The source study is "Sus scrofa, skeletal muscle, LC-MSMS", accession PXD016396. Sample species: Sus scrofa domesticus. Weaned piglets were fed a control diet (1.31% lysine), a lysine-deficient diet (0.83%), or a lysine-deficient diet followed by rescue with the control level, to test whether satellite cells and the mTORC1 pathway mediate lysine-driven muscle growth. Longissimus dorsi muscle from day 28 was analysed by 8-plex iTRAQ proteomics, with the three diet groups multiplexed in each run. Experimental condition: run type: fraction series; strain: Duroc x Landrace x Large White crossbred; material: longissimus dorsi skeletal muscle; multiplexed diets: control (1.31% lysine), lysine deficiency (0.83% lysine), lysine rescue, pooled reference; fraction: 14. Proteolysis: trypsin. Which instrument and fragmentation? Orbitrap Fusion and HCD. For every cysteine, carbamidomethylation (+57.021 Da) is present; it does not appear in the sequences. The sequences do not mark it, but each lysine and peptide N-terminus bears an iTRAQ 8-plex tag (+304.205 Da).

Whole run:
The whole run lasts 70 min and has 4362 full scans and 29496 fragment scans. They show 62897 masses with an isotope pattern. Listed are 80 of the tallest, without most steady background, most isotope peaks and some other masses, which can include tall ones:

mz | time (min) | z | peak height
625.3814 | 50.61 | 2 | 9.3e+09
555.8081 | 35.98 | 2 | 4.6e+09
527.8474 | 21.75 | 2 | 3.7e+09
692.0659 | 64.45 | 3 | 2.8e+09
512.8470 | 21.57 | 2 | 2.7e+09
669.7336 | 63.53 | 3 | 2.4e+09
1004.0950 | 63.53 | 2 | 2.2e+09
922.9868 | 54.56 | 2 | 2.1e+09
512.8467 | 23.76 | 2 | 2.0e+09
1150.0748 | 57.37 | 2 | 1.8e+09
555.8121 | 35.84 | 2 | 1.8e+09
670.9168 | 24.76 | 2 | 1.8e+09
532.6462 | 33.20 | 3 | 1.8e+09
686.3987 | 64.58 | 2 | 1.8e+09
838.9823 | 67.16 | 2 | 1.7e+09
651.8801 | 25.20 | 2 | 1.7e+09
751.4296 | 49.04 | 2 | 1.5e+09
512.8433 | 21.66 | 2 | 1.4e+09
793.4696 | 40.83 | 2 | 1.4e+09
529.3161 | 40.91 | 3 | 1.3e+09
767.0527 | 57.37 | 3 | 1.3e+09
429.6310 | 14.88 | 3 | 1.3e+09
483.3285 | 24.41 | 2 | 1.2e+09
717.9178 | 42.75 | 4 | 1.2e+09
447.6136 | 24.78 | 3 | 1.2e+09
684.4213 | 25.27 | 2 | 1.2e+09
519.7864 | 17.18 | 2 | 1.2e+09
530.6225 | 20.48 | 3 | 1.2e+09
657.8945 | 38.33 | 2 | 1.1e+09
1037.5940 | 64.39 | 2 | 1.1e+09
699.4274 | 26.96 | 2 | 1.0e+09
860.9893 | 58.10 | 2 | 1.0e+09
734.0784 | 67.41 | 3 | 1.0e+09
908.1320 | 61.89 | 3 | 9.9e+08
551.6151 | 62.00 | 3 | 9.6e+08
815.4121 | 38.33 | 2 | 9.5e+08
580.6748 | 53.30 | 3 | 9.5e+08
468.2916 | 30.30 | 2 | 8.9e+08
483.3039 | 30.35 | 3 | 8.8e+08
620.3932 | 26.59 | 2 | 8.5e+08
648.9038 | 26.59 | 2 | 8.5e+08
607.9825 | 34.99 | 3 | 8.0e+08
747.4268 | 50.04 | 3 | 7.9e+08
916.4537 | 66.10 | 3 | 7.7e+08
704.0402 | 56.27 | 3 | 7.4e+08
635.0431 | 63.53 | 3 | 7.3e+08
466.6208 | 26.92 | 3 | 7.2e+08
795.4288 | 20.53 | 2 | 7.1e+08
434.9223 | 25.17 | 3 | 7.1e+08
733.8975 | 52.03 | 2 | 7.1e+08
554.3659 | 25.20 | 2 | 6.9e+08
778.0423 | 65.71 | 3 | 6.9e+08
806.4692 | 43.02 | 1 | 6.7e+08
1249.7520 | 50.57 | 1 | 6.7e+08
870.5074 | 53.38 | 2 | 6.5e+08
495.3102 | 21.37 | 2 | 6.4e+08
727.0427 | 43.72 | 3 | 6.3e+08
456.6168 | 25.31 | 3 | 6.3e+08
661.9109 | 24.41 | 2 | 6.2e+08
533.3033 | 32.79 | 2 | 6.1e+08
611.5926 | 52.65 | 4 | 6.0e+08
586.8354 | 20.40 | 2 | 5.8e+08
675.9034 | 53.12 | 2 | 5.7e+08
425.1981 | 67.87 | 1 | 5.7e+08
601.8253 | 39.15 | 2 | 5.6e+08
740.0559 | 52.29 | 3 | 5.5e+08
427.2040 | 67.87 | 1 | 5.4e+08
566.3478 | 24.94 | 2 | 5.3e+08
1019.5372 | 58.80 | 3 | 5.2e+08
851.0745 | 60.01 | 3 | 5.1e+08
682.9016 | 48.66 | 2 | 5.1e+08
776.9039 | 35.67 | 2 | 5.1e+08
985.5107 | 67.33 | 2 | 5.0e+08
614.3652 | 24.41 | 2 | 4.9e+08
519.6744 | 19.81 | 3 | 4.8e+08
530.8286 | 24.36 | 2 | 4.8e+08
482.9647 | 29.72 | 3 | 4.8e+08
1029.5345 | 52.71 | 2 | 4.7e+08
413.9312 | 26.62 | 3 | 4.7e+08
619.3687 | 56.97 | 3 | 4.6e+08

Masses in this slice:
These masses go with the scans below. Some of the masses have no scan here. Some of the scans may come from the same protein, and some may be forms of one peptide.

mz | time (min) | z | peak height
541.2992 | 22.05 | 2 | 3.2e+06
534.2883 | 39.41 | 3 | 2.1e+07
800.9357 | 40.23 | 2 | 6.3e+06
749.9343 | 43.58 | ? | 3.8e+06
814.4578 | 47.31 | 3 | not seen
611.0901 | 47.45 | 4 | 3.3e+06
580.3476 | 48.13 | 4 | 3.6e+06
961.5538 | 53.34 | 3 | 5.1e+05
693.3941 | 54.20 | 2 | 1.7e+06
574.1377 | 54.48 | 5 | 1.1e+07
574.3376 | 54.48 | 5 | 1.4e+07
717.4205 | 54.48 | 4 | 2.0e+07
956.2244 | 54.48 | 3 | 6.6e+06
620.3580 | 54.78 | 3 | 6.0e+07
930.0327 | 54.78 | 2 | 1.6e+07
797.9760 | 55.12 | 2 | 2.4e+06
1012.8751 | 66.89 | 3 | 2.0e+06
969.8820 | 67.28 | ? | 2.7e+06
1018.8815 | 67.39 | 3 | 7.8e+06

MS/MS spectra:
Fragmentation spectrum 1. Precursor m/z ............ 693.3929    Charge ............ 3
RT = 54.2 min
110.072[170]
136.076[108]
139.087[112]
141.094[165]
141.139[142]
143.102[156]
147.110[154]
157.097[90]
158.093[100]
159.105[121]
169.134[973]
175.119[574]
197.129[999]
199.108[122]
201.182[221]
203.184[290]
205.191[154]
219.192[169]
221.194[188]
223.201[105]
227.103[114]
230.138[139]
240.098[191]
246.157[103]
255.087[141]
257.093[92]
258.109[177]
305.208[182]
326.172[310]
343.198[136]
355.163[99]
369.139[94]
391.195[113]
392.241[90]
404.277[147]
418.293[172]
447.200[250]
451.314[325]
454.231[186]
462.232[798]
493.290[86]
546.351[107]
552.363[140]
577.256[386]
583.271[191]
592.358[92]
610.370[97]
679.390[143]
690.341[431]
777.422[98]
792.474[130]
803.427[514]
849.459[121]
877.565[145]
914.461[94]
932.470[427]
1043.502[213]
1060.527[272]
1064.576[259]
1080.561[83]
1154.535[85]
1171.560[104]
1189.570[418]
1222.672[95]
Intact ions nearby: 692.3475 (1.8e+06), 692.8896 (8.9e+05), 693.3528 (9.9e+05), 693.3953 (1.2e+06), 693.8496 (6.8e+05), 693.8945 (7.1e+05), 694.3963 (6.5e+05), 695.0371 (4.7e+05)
Call: no reliable match

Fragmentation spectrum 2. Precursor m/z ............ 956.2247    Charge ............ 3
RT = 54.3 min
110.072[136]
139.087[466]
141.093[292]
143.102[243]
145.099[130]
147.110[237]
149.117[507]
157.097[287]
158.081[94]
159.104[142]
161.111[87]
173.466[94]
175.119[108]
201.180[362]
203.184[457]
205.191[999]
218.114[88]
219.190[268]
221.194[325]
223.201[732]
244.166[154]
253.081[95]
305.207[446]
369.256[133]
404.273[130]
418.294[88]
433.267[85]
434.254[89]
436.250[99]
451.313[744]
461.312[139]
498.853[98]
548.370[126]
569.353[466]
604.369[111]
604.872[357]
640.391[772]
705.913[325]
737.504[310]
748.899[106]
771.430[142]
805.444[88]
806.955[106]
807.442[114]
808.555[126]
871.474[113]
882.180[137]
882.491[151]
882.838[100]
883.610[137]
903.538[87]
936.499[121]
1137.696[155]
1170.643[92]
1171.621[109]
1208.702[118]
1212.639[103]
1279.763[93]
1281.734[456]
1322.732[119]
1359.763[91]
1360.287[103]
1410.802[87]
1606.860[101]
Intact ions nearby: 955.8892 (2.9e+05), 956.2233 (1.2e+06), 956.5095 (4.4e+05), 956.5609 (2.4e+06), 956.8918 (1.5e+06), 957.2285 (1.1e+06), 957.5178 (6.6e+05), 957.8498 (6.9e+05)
Call: KAITDAAMMAEELKK
Posterior probability: 99%
Alternative assignments: none
Fragment annotation:
cleaved tag: 305.207
b(1)^2: 369.256
y(1): 451.313
b(3)^2: 461.312
y(3)^2: 498.853
b(5)^2: 569.353
b(6)^2: 604.872
b(7)^2: 640.391
b(8)^2: 705.913
b(1): 737.504
b(9)^2: 771.430
b(10)^2: 806.955
b(2): 808.555
b(11)^2: 871.474
y(2): 883.610
b(5): 1137.696
b(14)^2: 1208.702
b(7): 1279.763
b(8): 1410.802

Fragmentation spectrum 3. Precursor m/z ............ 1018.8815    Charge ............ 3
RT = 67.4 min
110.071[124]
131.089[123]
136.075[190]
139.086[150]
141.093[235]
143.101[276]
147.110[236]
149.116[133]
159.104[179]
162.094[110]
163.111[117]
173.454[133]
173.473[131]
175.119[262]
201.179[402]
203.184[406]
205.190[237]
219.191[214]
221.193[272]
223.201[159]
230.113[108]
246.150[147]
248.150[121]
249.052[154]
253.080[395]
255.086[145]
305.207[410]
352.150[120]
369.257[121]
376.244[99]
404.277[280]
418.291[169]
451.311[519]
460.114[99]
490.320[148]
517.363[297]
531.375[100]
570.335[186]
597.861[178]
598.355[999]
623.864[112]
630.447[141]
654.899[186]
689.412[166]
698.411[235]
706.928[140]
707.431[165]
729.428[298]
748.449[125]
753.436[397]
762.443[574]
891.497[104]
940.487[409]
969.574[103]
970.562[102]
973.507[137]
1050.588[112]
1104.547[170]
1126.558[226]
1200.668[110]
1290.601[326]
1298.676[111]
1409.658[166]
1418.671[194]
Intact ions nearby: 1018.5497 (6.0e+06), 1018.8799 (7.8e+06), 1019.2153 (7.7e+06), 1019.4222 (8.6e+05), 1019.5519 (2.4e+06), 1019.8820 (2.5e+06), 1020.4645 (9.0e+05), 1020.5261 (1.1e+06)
Call: KLETDISQIQGEMEDIIQEAR
Posterior probability: 99%
Alternative assignments: none
Fragment annotation:
y(1): 175.119
b(1)^2: 369.257
b(3)^2: 490.320
b(5)^2: 598.355
b(6)^2: 654.899
b(7)-18^2: 689.412
b(7)^2: 698.411
y(6): 729.428
b(8)-18^2: 753.436
b(8)^2: 762.443
y(8): 973.507
y(9): 1104.547
y(11): 1290.601
y(12): 1418.671

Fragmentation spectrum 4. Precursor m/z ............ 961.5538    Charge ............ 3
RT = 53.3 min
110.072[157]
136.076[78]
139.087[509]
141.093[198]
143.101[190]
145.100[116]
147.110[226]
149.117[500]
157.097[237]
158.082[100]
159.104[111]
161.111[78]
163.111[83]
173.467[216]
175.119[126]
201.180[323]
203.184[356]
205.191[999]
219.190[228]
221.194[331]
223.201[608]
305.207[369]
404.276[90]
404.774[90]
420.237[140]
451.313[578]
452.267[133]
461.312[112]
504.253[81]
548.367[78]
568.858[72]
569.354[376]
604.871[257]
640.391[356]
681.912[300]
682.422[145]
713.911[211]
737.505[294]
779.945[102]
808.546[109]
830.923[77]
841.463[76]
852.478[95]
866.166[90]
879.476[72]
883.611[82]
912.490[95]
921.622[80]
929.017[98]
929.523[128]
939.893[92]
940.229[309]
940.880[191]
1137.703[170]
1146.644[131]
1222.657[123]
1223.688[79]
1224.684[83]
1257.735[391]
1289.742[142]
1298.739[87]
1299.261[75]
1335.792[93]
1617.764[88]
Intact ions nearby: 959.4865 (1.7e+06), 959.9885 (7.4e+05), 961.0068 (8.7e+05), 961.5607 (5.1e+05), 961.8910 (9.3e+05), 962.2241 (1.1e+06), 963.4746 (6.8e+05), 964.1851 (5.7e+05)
Relative to scan 2, this peptide measures about 15.99 Da heavier. Recurring here: that scan's b(2), b(3)^2, b(5), b(5)^2, b(6)^2, b(7)^2, y(1) and y(2). Shifted by that mass, divided by the ion's charge: scan 2's b(8)^2 to 713.911, b(11)^2 to 879.476.
Call: KAITDAAM(+15.99)MAEELKK
Posterior probability: 90%
Alternative assignments: KAITDAAMM(+15.99)AEELKK, probability 5%
The fragments leave the site open.
Fragment annotation, taking the likeliest candidate:
b(2)^2: 404.774
y(1): 451.313
b(3)^2: 461.312
b(5)^2: 569.354
b(6)^2: 604.871
b(7)^2: 640.391
b(8)^2: 713.911
b(1): 737.505
b(2): 808.546
b(11)^2: 879.476
y(2): 883.611
b(3): 921.622
precursor-64^3: 940.229
b(5): 1137.703

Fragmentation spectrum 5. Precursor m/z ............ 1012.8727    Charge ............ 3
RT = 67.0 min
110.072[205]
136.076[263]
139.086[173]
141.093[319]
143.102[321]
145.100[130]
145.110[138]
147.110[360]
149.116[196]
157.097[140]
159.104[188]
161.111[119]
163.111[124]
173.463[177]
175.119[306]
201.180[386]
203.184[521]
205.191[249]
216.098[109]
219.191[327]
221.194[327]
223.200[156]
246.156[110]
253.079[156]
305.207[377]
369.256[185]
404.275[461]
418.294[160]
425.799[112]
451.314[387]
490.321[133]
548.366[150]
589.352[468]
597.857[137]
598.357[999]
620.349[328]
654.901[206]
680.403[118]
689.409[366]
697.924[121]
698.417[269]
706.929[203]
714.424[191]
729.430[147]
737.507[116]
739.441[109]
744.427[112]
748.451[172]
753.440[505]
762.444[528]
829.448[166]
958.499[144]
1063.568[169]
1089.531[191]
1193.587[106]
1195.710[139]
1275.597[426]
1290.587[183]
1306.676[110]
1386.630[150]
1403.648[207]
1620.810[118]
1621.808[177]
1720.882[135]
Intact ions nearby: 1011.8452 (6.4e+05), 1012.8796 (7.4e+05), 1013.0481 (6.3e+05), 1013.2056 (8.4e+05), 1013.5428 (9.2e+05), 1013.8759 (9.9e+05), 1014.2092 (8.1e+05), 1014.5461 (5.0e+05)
Call: no peptide assigned

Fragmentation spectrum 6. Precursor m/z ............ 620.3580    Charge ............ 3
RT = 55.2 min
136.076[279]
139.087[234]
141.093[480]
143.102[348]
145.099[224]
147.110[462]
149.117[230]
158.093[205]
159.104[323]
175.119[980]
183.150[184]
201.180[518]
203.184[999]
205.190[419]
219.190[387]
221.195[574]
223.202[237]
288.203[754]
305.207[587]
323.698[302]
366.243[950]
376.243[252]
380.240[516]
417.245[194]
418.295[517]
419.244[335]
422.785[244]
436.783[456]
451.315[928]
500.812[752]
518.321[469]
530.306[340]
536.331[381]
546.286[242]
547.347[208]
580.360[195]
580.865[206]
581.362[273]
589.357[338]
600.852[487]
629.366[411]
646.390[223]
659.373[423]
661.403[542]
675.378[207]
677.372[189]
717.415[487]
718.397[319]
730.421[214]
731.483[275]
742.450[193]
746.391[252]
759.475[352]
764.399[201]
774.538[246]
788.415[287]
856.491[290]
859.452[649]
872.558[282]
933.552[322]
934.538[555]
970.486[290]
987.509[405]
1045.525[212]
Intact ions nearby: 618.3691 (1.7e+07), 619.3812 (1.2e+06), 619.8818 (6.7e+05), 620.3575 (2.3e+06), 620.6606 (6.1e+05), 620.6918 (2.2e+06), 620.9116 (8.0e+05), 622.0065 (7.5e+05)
Call: RANLLQAEIEELR
Posterior probability: 99%
Alternative assignments: none
Fragment annotation:
y(1)-17: 158.093
y(1): 175.119
y(2): 288.203
b(3)^2: 323.698
b(4)^2: 380.240
y(3): 417.245
b(5)^2: 436.783
b(6)^2: 500.812
b(7)^2: 536.331
y(4): 546.286
b(8)^2: 600.852
b(3)-17: 629.366
b(3): 646.390
y(5): 659.373
a(4): 731.483
b(4)-17: 742.450
b(4): 759.475
y(6): 788.415
y(7): 859.452
b(5): 872.558
y(8)-17: 970.486
y(8): 987.509

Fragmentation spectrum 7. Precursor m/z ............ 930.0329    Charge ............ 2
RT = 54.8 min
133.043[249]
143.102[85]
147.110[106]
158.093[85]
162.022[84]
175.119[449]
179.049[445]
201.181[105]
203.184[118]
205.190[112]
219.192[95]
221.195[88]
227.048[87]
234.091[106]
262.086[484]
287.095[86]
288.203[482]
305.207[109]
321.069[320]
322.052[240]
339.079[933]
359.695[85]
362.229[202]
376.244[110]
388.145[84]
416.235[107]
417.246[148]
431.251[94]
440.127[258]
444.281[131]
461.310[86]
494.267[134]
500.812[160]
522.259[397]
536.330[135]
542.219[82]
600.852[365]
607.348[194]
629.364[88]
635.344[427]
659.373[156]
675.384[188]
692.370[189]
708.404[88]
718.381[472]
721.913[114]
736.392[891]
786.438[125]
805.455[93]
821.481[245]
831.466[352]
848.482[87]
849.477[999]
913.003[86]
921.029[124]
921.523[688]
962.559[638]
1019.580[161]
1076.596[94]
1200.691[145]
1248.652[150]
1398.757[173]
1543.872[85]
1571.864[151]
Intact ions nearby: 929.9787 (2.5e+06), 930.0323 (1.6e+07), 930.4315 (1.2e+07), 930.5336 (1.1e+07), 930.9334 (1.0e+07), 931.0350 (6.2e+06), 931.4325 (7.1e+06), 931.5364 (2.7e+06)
The same neutral mass as scan 6, at another charge and at about the same time. Shared peaks include scan 6's b(6)^2, b(7)^2, b(8)^2, y(1), y(2), y(3) and y(5).
Call: RANLLQAEIEELR
Posterior probability: 99%
Alternative assignments: none
Fragment annotation:
y(1)-17: 158.093
y(1): 175.119
y(2): 288.203
y(3): 417.246
b(1): 461.310
y(8)^2: 494.267
b(6)^2: 500.812
b(7)^2: 536.330
b(8)^2: 600.852
y(10)^2: 607.348
b(3)-17: 629.364
y(5): 659.373
b(10)^2: 721.913
b(11)^2: 786.438
precursor-18^2: 921.029
precursor-17^2: 921.523
b(8): 1200.691
y(12): 1398.757
a(11): 1543.872
b(11): 1571.864

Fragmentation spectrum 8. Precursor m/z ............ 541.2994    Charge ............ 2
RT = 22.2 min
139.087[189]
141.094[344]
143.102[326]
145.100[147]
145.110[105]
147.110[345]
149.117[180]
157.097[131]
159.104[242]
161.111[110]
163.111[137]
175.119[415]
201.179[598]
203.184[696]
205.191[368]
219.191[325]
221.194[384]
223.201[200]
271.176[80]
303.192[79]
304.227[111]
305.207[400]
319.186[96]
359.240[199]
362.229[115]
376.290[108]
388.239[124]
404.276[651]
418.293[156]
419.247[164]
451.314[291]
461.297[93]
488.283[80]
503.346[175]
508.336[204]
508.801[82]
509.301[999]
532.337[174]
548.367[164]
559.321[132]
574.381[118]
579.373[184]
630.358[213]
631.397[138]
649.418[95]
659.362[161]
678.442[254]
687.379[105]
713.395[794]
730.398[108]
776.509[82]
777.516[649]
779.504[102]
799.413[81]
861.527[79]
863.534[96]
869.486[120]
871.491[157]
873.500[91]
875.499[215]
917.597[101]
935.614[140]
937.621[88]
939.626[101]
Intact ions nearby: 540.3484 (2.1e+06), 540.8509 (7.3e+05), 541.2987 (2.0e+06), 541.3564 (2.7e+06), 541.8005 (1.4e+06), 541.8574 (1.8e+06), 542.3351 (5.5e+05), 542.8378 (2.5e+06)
Call: M(+15.99)AAEALR
Posterior probability: 90%
Alternative assignments: none
Fragment annotation:
y(1): 175.119
y(2)-17: 271.176
y(3): 359.240
y(4): 488.283
precursor-64^2: 509.301
y(5): 559.321
y(6): 630.358

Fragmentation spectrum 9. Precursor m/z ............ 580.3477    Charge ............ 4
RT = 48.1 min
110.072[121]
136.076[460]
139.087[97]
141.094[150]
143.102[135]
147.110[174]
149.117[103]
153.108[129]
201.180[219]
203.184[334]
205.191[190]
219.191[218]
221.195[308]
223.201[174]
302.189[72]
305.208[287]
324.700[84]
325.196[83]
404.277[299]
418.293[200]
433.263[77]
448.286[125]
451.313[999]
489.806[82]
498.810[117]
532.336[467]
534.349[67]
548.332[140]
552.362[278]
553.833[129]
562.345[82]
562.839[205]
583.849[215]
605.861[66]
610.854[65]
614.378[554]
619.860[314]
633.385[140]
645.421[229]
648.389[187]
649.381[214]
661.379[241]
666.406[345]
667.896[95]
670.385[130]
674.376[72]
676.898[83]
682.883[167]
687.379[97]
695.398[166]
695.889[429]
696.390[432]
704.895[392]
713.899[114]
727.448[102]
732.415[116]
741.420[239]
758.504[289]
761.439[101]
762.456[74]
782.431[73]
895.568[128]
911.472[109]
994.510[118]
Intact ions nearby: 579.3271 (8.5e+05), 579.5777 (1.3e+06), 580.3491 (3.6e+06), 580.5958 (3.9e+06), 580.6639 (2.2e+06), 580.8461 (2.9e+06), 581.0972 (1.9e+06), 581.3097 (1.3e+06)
Call: VQLLHTQNTSLINTK
Posterior probability: 99%
Alternative assignments: none
Fragment annotation:
immonium H: 110.072
y(3)-18^2: 324.700
y(3)-17^2: 325.196
b(1): 404.277
b(5)^2: 448.286
y(1): 451.313
b(6)-18^2: 489.806
b(6)^2: 498.810
b(2): 532.336
y(2)-18: 534.349
y(2): 552.362
b(7)-18^2: 553.833
b(7)^2: 562.839
b(8)-18^2: 610.854
b(8)^2: 619.860
b(3): 645.421
y(3)-18: 648.389
y(3)-17: 649.381
b(9)-18^2: 661.379
y(3): 666.406
b(9)^2: 670.385
b(10)-18^2: 704.895
b(10)^2: 713.899
b(4): 758.504
b(11)-18^2: 761.439
y(4)-17: 762.456
b(5): 895.568

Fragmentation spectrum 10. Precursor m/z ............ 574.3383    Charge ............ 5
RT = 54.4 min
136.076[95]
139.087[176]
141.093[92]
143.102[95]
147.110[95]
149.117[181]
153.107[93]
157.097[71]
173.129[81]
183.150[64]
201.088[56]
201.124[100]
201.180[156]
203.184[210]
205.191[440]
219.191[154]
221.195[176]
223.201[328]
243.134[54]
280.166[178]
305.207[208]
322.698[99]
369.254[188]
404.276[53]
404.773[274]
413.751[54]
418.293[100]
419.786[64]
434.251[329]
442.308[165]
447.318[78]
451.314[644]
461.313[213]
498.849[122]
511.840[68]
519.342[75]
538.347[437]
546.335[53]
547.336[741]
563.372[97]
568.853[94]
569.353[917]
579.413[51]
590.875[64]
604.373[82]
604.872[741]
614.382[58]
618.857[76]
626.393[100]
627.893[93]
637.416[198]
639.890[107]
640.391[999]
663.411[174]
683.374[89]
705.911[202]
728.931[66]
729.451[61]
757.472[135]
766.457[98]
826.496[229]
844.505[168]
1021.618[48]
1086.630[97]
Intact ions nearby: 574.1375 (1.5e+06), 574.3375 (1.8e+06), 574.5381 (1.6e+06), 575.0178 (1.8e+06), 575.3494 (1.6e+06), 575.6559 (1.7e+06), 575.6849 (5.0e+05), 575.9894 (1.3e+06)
Call: KAITDAAMMAEELKK isolated at M+1
Posterior probability: 99%
Alternative assignments: none
Fragment annotation:
cleaved tag: 305.207
b(1)^2: 369.254
b(2)^2: 404.773
y(2)^2: 442.308
y(1): 451.314
b(3)^2: 461.313
y(3)^2: 498.849
b(4)^2: 511.840
y(4)^2: 563.372
b(5)^2: 569.353
b(6)^2: 604.872
y(5)^2: 627.893
b(7)^2: 640.391
y(6)^2: 663.411
b(8)^2: 705.911
y(7)^2: 728.931

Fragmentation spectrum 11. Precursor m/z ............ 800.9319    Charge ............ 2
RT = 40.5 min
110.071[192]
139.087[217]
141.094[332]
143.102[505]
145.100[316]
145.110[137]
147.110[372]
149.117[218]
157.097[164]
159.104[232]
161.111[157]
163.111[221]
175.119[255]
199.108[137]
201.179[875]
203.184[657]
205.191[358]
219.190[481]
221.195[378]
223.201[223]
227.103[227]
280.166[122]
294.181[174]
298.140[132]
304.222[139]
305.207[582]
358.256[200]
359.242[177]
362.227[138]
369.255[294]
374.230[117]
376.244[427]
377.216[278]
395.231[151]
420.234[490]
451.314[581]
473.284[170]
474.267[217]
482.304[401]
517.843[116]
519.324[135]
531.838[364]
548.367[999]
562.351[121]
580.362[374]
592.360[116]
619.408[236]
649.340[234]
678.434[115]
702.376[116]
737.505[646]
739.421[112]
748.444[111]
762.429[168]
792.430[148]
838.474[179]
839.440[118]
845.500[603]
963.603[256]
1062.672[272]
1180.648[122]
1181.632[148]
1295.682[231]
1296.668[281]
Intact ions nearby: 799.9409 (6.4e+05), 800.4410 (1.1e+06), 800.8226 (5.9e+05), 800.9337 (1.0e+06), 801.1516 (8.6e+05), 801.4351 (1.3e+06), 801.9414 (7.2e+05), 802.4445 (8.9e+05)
Call: DTQIHLDDALR
Posterior probability: 30%
Alternative assignments: DTQLHLDDAIR, probability 30%; DTQLHLDDALR, probability 30%
Leucine and isoleucine cannot be told apart here.
Fragment annotation, taking the likeliest candidate:
immonium H: 110.071
y(1): 175.119
y(3): 359.242
b(1): 420.234
y(4): 474.267
b(3): 649.340
y(6): 702.376
b(4): 762.429
precursor-17^2: 792.430
y(7): 839.440
y(10): 1181.632

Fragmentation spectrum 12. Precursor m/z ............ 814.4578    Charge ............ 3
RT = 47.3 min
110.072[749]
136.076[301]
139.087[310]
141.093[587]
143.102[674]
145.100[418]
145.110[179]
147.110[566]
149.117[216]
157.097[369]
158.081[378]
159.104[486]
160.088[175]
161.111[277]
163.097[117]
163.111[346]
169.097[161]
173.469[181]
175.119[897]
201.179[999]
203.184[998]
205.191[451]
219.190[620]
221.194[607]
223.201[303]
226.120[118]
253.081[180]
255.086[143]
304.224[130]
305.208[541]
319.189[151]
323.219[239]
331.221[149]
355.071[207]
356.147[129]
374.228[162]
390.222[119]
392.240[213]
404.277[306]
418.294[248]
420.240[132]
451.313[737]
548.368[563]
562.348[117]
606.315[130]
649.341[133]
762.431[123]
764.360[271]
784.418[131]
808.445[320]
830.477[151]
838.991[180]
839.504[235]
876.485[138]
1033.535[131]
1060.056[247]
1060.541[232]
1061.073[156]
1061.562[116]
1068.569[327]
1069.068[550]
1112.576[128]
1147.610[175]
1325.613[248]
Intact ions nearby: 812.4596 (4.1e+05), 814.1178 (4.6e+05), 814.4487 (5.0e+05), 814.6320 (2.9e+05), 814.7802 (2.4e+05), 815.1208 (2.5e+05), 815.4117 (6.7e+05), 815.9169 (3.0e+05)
Call: SQEDLKEQLAMVERR isolated at M+1
Posterior probability: 60%
Alternative assignments: none
Fragment annotation:
y(1): 175.119
y(2): 331.221
b(1): 392.240
b(3): 649.341
b(4): 764.360
precursor-17^3: 808.445
y(11)-17^2: 830.477
y(11)^2: 838.991

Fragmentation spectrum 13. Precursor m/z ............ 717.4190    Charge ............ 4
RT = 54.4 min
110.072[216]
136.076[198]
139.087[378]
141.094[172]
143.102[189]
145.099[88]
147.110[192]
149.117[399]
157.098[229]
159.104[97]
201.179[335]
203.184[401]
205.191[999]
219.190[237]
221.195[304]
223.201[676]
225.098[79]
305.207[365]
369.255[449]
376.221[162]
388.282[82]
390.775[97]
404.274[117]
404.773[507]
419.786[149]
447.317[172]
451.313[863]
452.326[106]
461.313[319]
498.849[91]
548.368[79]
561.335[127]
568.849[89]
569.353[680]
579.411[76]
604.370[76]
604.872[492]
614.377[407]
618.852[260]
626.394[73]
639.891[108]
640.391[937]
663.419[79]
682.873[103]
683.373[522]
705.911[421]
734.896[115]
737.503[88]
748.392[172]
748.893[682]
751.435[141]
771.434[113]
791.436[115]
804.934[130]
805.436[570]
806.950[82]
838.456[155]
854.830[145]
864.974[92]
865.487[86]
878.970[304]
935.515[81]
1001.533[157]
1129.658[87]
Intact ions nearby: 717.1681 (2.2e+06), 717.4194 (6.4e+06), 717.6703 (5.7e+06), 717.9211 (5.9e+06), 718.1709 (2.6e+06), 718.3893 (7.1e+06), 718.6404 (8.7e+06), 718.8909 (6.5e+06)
Same neutral mass as scan 2, at another charge and at about the same time. Recurring here: scan 2's b(5)^2, b(6)^2, b(7)^2, b(8)^2, b(9)^2, b(10)^2, y(1) and y(3)^2.
Call: KAITDAAMMAEELKK
Posterior probability: 99%
Alternative assignments: none
Fragment annotation:
b(1)^2: 369.255
b(2)^2: 404.773
y(1): 451.313
b(3)^2: 461.313
y(3)^2: 498.849
b(5)^2: 569.353
b(6)^2: 604.872
b(7)^2: 640.391
y(6)^2: 663.419
b(8)^2: 705.911
b(1): 737.503
b(9)^2: 771.434
b(10)^2: 806.950
y(10)^2: 865.487

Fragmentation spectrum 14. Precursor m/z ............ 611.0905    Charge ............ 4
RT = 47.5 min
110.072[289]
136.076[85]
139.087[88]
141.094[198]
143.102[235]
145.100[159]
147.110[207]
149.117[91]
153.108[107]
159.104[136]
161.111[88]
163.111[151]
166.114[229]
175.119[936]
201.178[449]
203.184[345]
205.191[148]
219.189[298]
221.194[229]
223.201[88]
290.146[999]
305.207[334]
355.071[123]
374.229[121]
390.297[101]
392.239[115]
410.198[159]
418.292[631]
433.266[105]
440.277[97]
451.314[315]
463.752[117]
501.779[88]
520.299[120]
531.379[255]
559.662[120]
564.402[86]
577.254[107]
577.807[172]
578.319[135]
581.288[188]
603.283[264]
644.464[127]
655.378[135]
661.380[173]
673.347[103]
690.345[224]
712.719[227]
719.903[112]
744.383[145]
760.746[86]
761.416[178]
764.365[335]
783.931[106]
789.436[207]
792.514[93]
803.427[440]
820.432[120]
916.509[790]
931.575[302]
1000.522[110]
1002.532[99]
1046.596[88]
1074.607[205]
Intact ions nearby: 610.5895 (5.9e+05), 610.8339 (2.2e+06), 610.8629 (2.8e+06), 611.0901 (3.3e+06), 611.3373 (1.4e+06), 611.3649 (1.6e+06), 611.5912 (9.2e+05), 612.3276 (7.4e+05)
Call: SQEDLKEQLAMVERR isolated at M+1
Posterior probability: 99%
Alternative assignments: none
Fragment annotation:
y(2)^2: 166.114
y(1): 175.119
b(1): 392.239
y(8)^2: 501.779
b(2): 520.299
y(11)^3: 559.662
b(6)^2: 655.378
y(5)-17: 673.347
b(7)^2: 719.903
y(6)-17: 744.383
y(6): 761.416
b(4): 764.365
b(8)^2: 783.931
y(8): 1002.532

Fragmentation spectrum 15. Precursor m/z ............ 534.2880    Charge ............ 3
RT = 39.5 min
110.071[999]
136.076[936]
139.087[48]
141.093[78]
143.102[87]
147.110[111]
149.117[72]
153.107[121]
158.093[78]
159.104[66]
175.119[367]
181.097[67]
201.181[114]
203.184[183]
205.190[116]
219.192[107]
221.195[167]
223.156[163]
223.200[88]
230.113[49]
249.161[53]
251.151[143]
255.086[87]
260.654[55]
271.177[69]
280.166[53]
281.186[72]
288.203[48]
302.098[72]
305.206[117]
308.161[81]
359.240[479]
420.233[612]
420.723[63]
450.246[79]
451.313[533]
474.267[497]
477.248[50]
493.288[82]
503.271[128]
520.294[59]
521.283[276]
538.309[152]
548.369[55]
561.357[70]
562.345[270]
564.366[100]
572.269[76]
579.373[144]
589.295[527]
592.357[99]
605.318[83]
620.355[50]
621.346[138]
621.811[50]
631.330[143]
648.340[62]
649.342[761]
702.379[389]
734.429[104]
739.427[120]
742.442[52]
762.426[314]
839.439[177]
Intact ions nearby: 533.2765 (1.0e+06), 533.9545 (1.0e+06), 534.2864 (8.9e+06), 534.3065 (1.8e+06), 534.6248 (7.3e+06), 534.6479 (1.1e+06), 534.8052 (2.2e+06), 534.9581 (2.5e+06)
Call: DTQIHLDDALR
Posterior probability: 35%
Alternative assignments: DTQLHLDDAIR, probability 30%; DTQLHLDDALR, probability 30%
Leucine and isoleucine cannot be told apart here.
Fragment annotation, taking the likeliest candidate:
immonium H: 110.071
y(1)-17: 158.093
y(1): 175.119
internal-IH-28: 223.156
internal-TQ: 230.113
internal-IH: 251.151
y(2)-17: 271.177
y(2): 288.203
internal-DDA: 302.098
y(3): 359.240
b(5)^2: 450.246
y(4): 474.267
a(2): 493.288
b(2): 521.283
y(5)-17: 572.269
y(5): 589.295
a(3): 621.346
b(8)^2: 621.811
b(3)-18: 631.330
b(3): 649.342
y(6): 702.379
b(4): 762.426
y(7): 839.439

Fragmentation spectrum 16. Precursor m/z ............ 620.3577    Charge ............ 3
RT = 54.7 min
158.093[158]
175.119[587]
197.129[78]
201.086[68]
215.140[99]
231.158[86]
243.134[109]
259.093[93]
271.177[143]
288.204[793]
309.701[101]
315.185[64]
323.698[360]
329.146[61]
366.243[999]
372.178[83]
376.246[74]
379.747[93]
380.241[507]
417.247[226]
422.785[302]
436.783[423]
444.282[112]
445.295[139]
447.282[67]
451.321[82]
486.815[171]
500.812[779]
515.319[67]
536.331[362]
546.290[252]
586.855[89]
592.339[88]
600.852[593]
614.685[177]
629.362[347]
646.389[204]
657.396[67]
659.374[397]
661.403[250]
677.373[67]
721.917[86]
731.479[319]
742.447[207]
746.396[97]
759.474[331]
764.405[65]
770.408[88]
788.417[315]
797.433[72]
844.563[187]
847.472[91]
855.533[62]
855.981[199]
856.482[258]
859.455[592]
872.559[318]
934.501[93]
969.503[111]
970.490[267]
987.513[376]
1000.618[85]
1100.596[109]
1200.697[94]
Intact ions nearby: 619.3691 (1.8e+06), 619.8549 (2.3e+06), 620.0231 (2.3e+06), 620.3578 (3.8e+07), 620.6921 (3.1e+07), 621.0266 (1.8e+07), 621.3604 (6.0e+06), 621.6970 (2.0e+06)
Same neutral mass as scan 7, at another charge and at about the same time. The peaks in common include scan 7's b(7)^2, b(8), b(8)^2, b(10)^2, y(1), y(2), y(3) and y(5).
Call: RANLLQAEIEELR
Posterior probability: 99%
Alternative assignments: none
Fragment annotation:
y(1)-17: 158.093
y(1): 175.119
internal-AE: 201.086
internal-EI-28: 215.140
b(1)^2: 231.158
internal-EI: 243.134
internal-EE: 259.093
y(2)-17: 271.177
y(2): 288.204
b(3)-17^2: 315.185
b(3)^2: 323.698
internal-QAE: 329.146
internal-EIE: 372.178
b(4)^2: 380.241
y(3): 417.247
b(5)^2: 436.783
b(6)^2: 500.812
b(2)-17: 515.319
b(7)^2: 536.331
y(4): 546.290
b(8)-17^2: 592.339
b(8)^2: 600.852
precursor-17^3: 614.685
b(3)-17: 629.362
b(3): 646.389
b(9)^2: 657.396
y(5): 659.374
b(10)^2: 721.917
a(4): 731.479
b(4)-17: 742.447
b(4): 759.474
y(6)-18: 770.408
y(6): 788.417
a(5): 844.563
b(5)-17: 855.533
y(7): 859.455
b(5): 872.559
y(8)-18: 969.503
y(8)-17: 970.490
y(8): 987.513
b(6): 1000.618
y(9): 1100.596
b(8): 1200.697

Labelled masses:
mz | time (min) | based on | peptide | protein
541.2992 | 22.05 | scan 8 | M(+15.99)AAEALR | MYH1 (or a close relative)
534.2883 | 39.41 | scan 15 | DTQIHLDDALR (I or L uncertain) | MYH1 (or a close relative)
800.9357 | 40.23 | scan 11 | DTQIHLDDALR (I or L uncertain) | MYH1 (or a close relative)
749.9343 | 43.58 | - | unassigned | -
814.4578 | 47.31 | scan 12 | SQEDLKEQLAMVERR isolated at M+1 (uncertain) | MYH1, if the peptide is right
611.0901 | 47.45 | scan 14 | SQEDLKEQLAMVERR isolated at M+1 | MYH1
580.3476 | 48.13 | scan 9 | VQLLHTQNTSLINTK | MYH1 (or a close relative)
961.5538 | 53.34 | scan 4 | KAITDAAM(+15.99)MAEELKK (site uncertain) | MYH1 (or a close relative)
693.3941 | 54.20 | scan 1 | unassigned | -
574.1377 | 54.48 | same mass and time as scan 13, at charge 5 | KAITDAAMMAEELKK | MYH1 (or a close relative)
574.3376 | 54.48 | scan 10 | KAITDAAMMAEELKK isolated at M+1 | MYH1 (or a close relative)
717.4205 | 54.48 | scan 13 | KAITDAAMMAEELKK | MYH1 (or a close relative)
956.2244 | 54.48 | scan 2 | KAITDAAMMAEELKK | MYH1 (or a close relative)
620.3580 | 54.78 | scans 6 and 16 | RANLLQAEIEELR | MYH1 (or a close relative)
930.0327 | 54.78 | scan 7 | RANLLQAEIEELR | MYH1 (or a close relative)
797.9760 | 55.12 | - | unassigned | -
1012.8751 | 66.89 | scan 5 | unassigned | -
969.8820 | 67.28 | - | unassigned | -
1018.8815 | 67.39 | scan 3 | KLETDISQIQGEMEDIIQEAR | MYH1

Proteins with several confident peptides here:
- Scans 2, 3, 4, 6, 7, 8, 9, 10, 11, 13, 14, 15 and 16: 7 peptides of Myosin-1 (MYH1, Q9TV61). These scans cover residues 1639-1645, 1656-1693, 1717-1731, 1733-1753 and 1761-1775 of its 1939 residues. 5 of the peptides could also come from a close relative. Scan 12 may belong here too.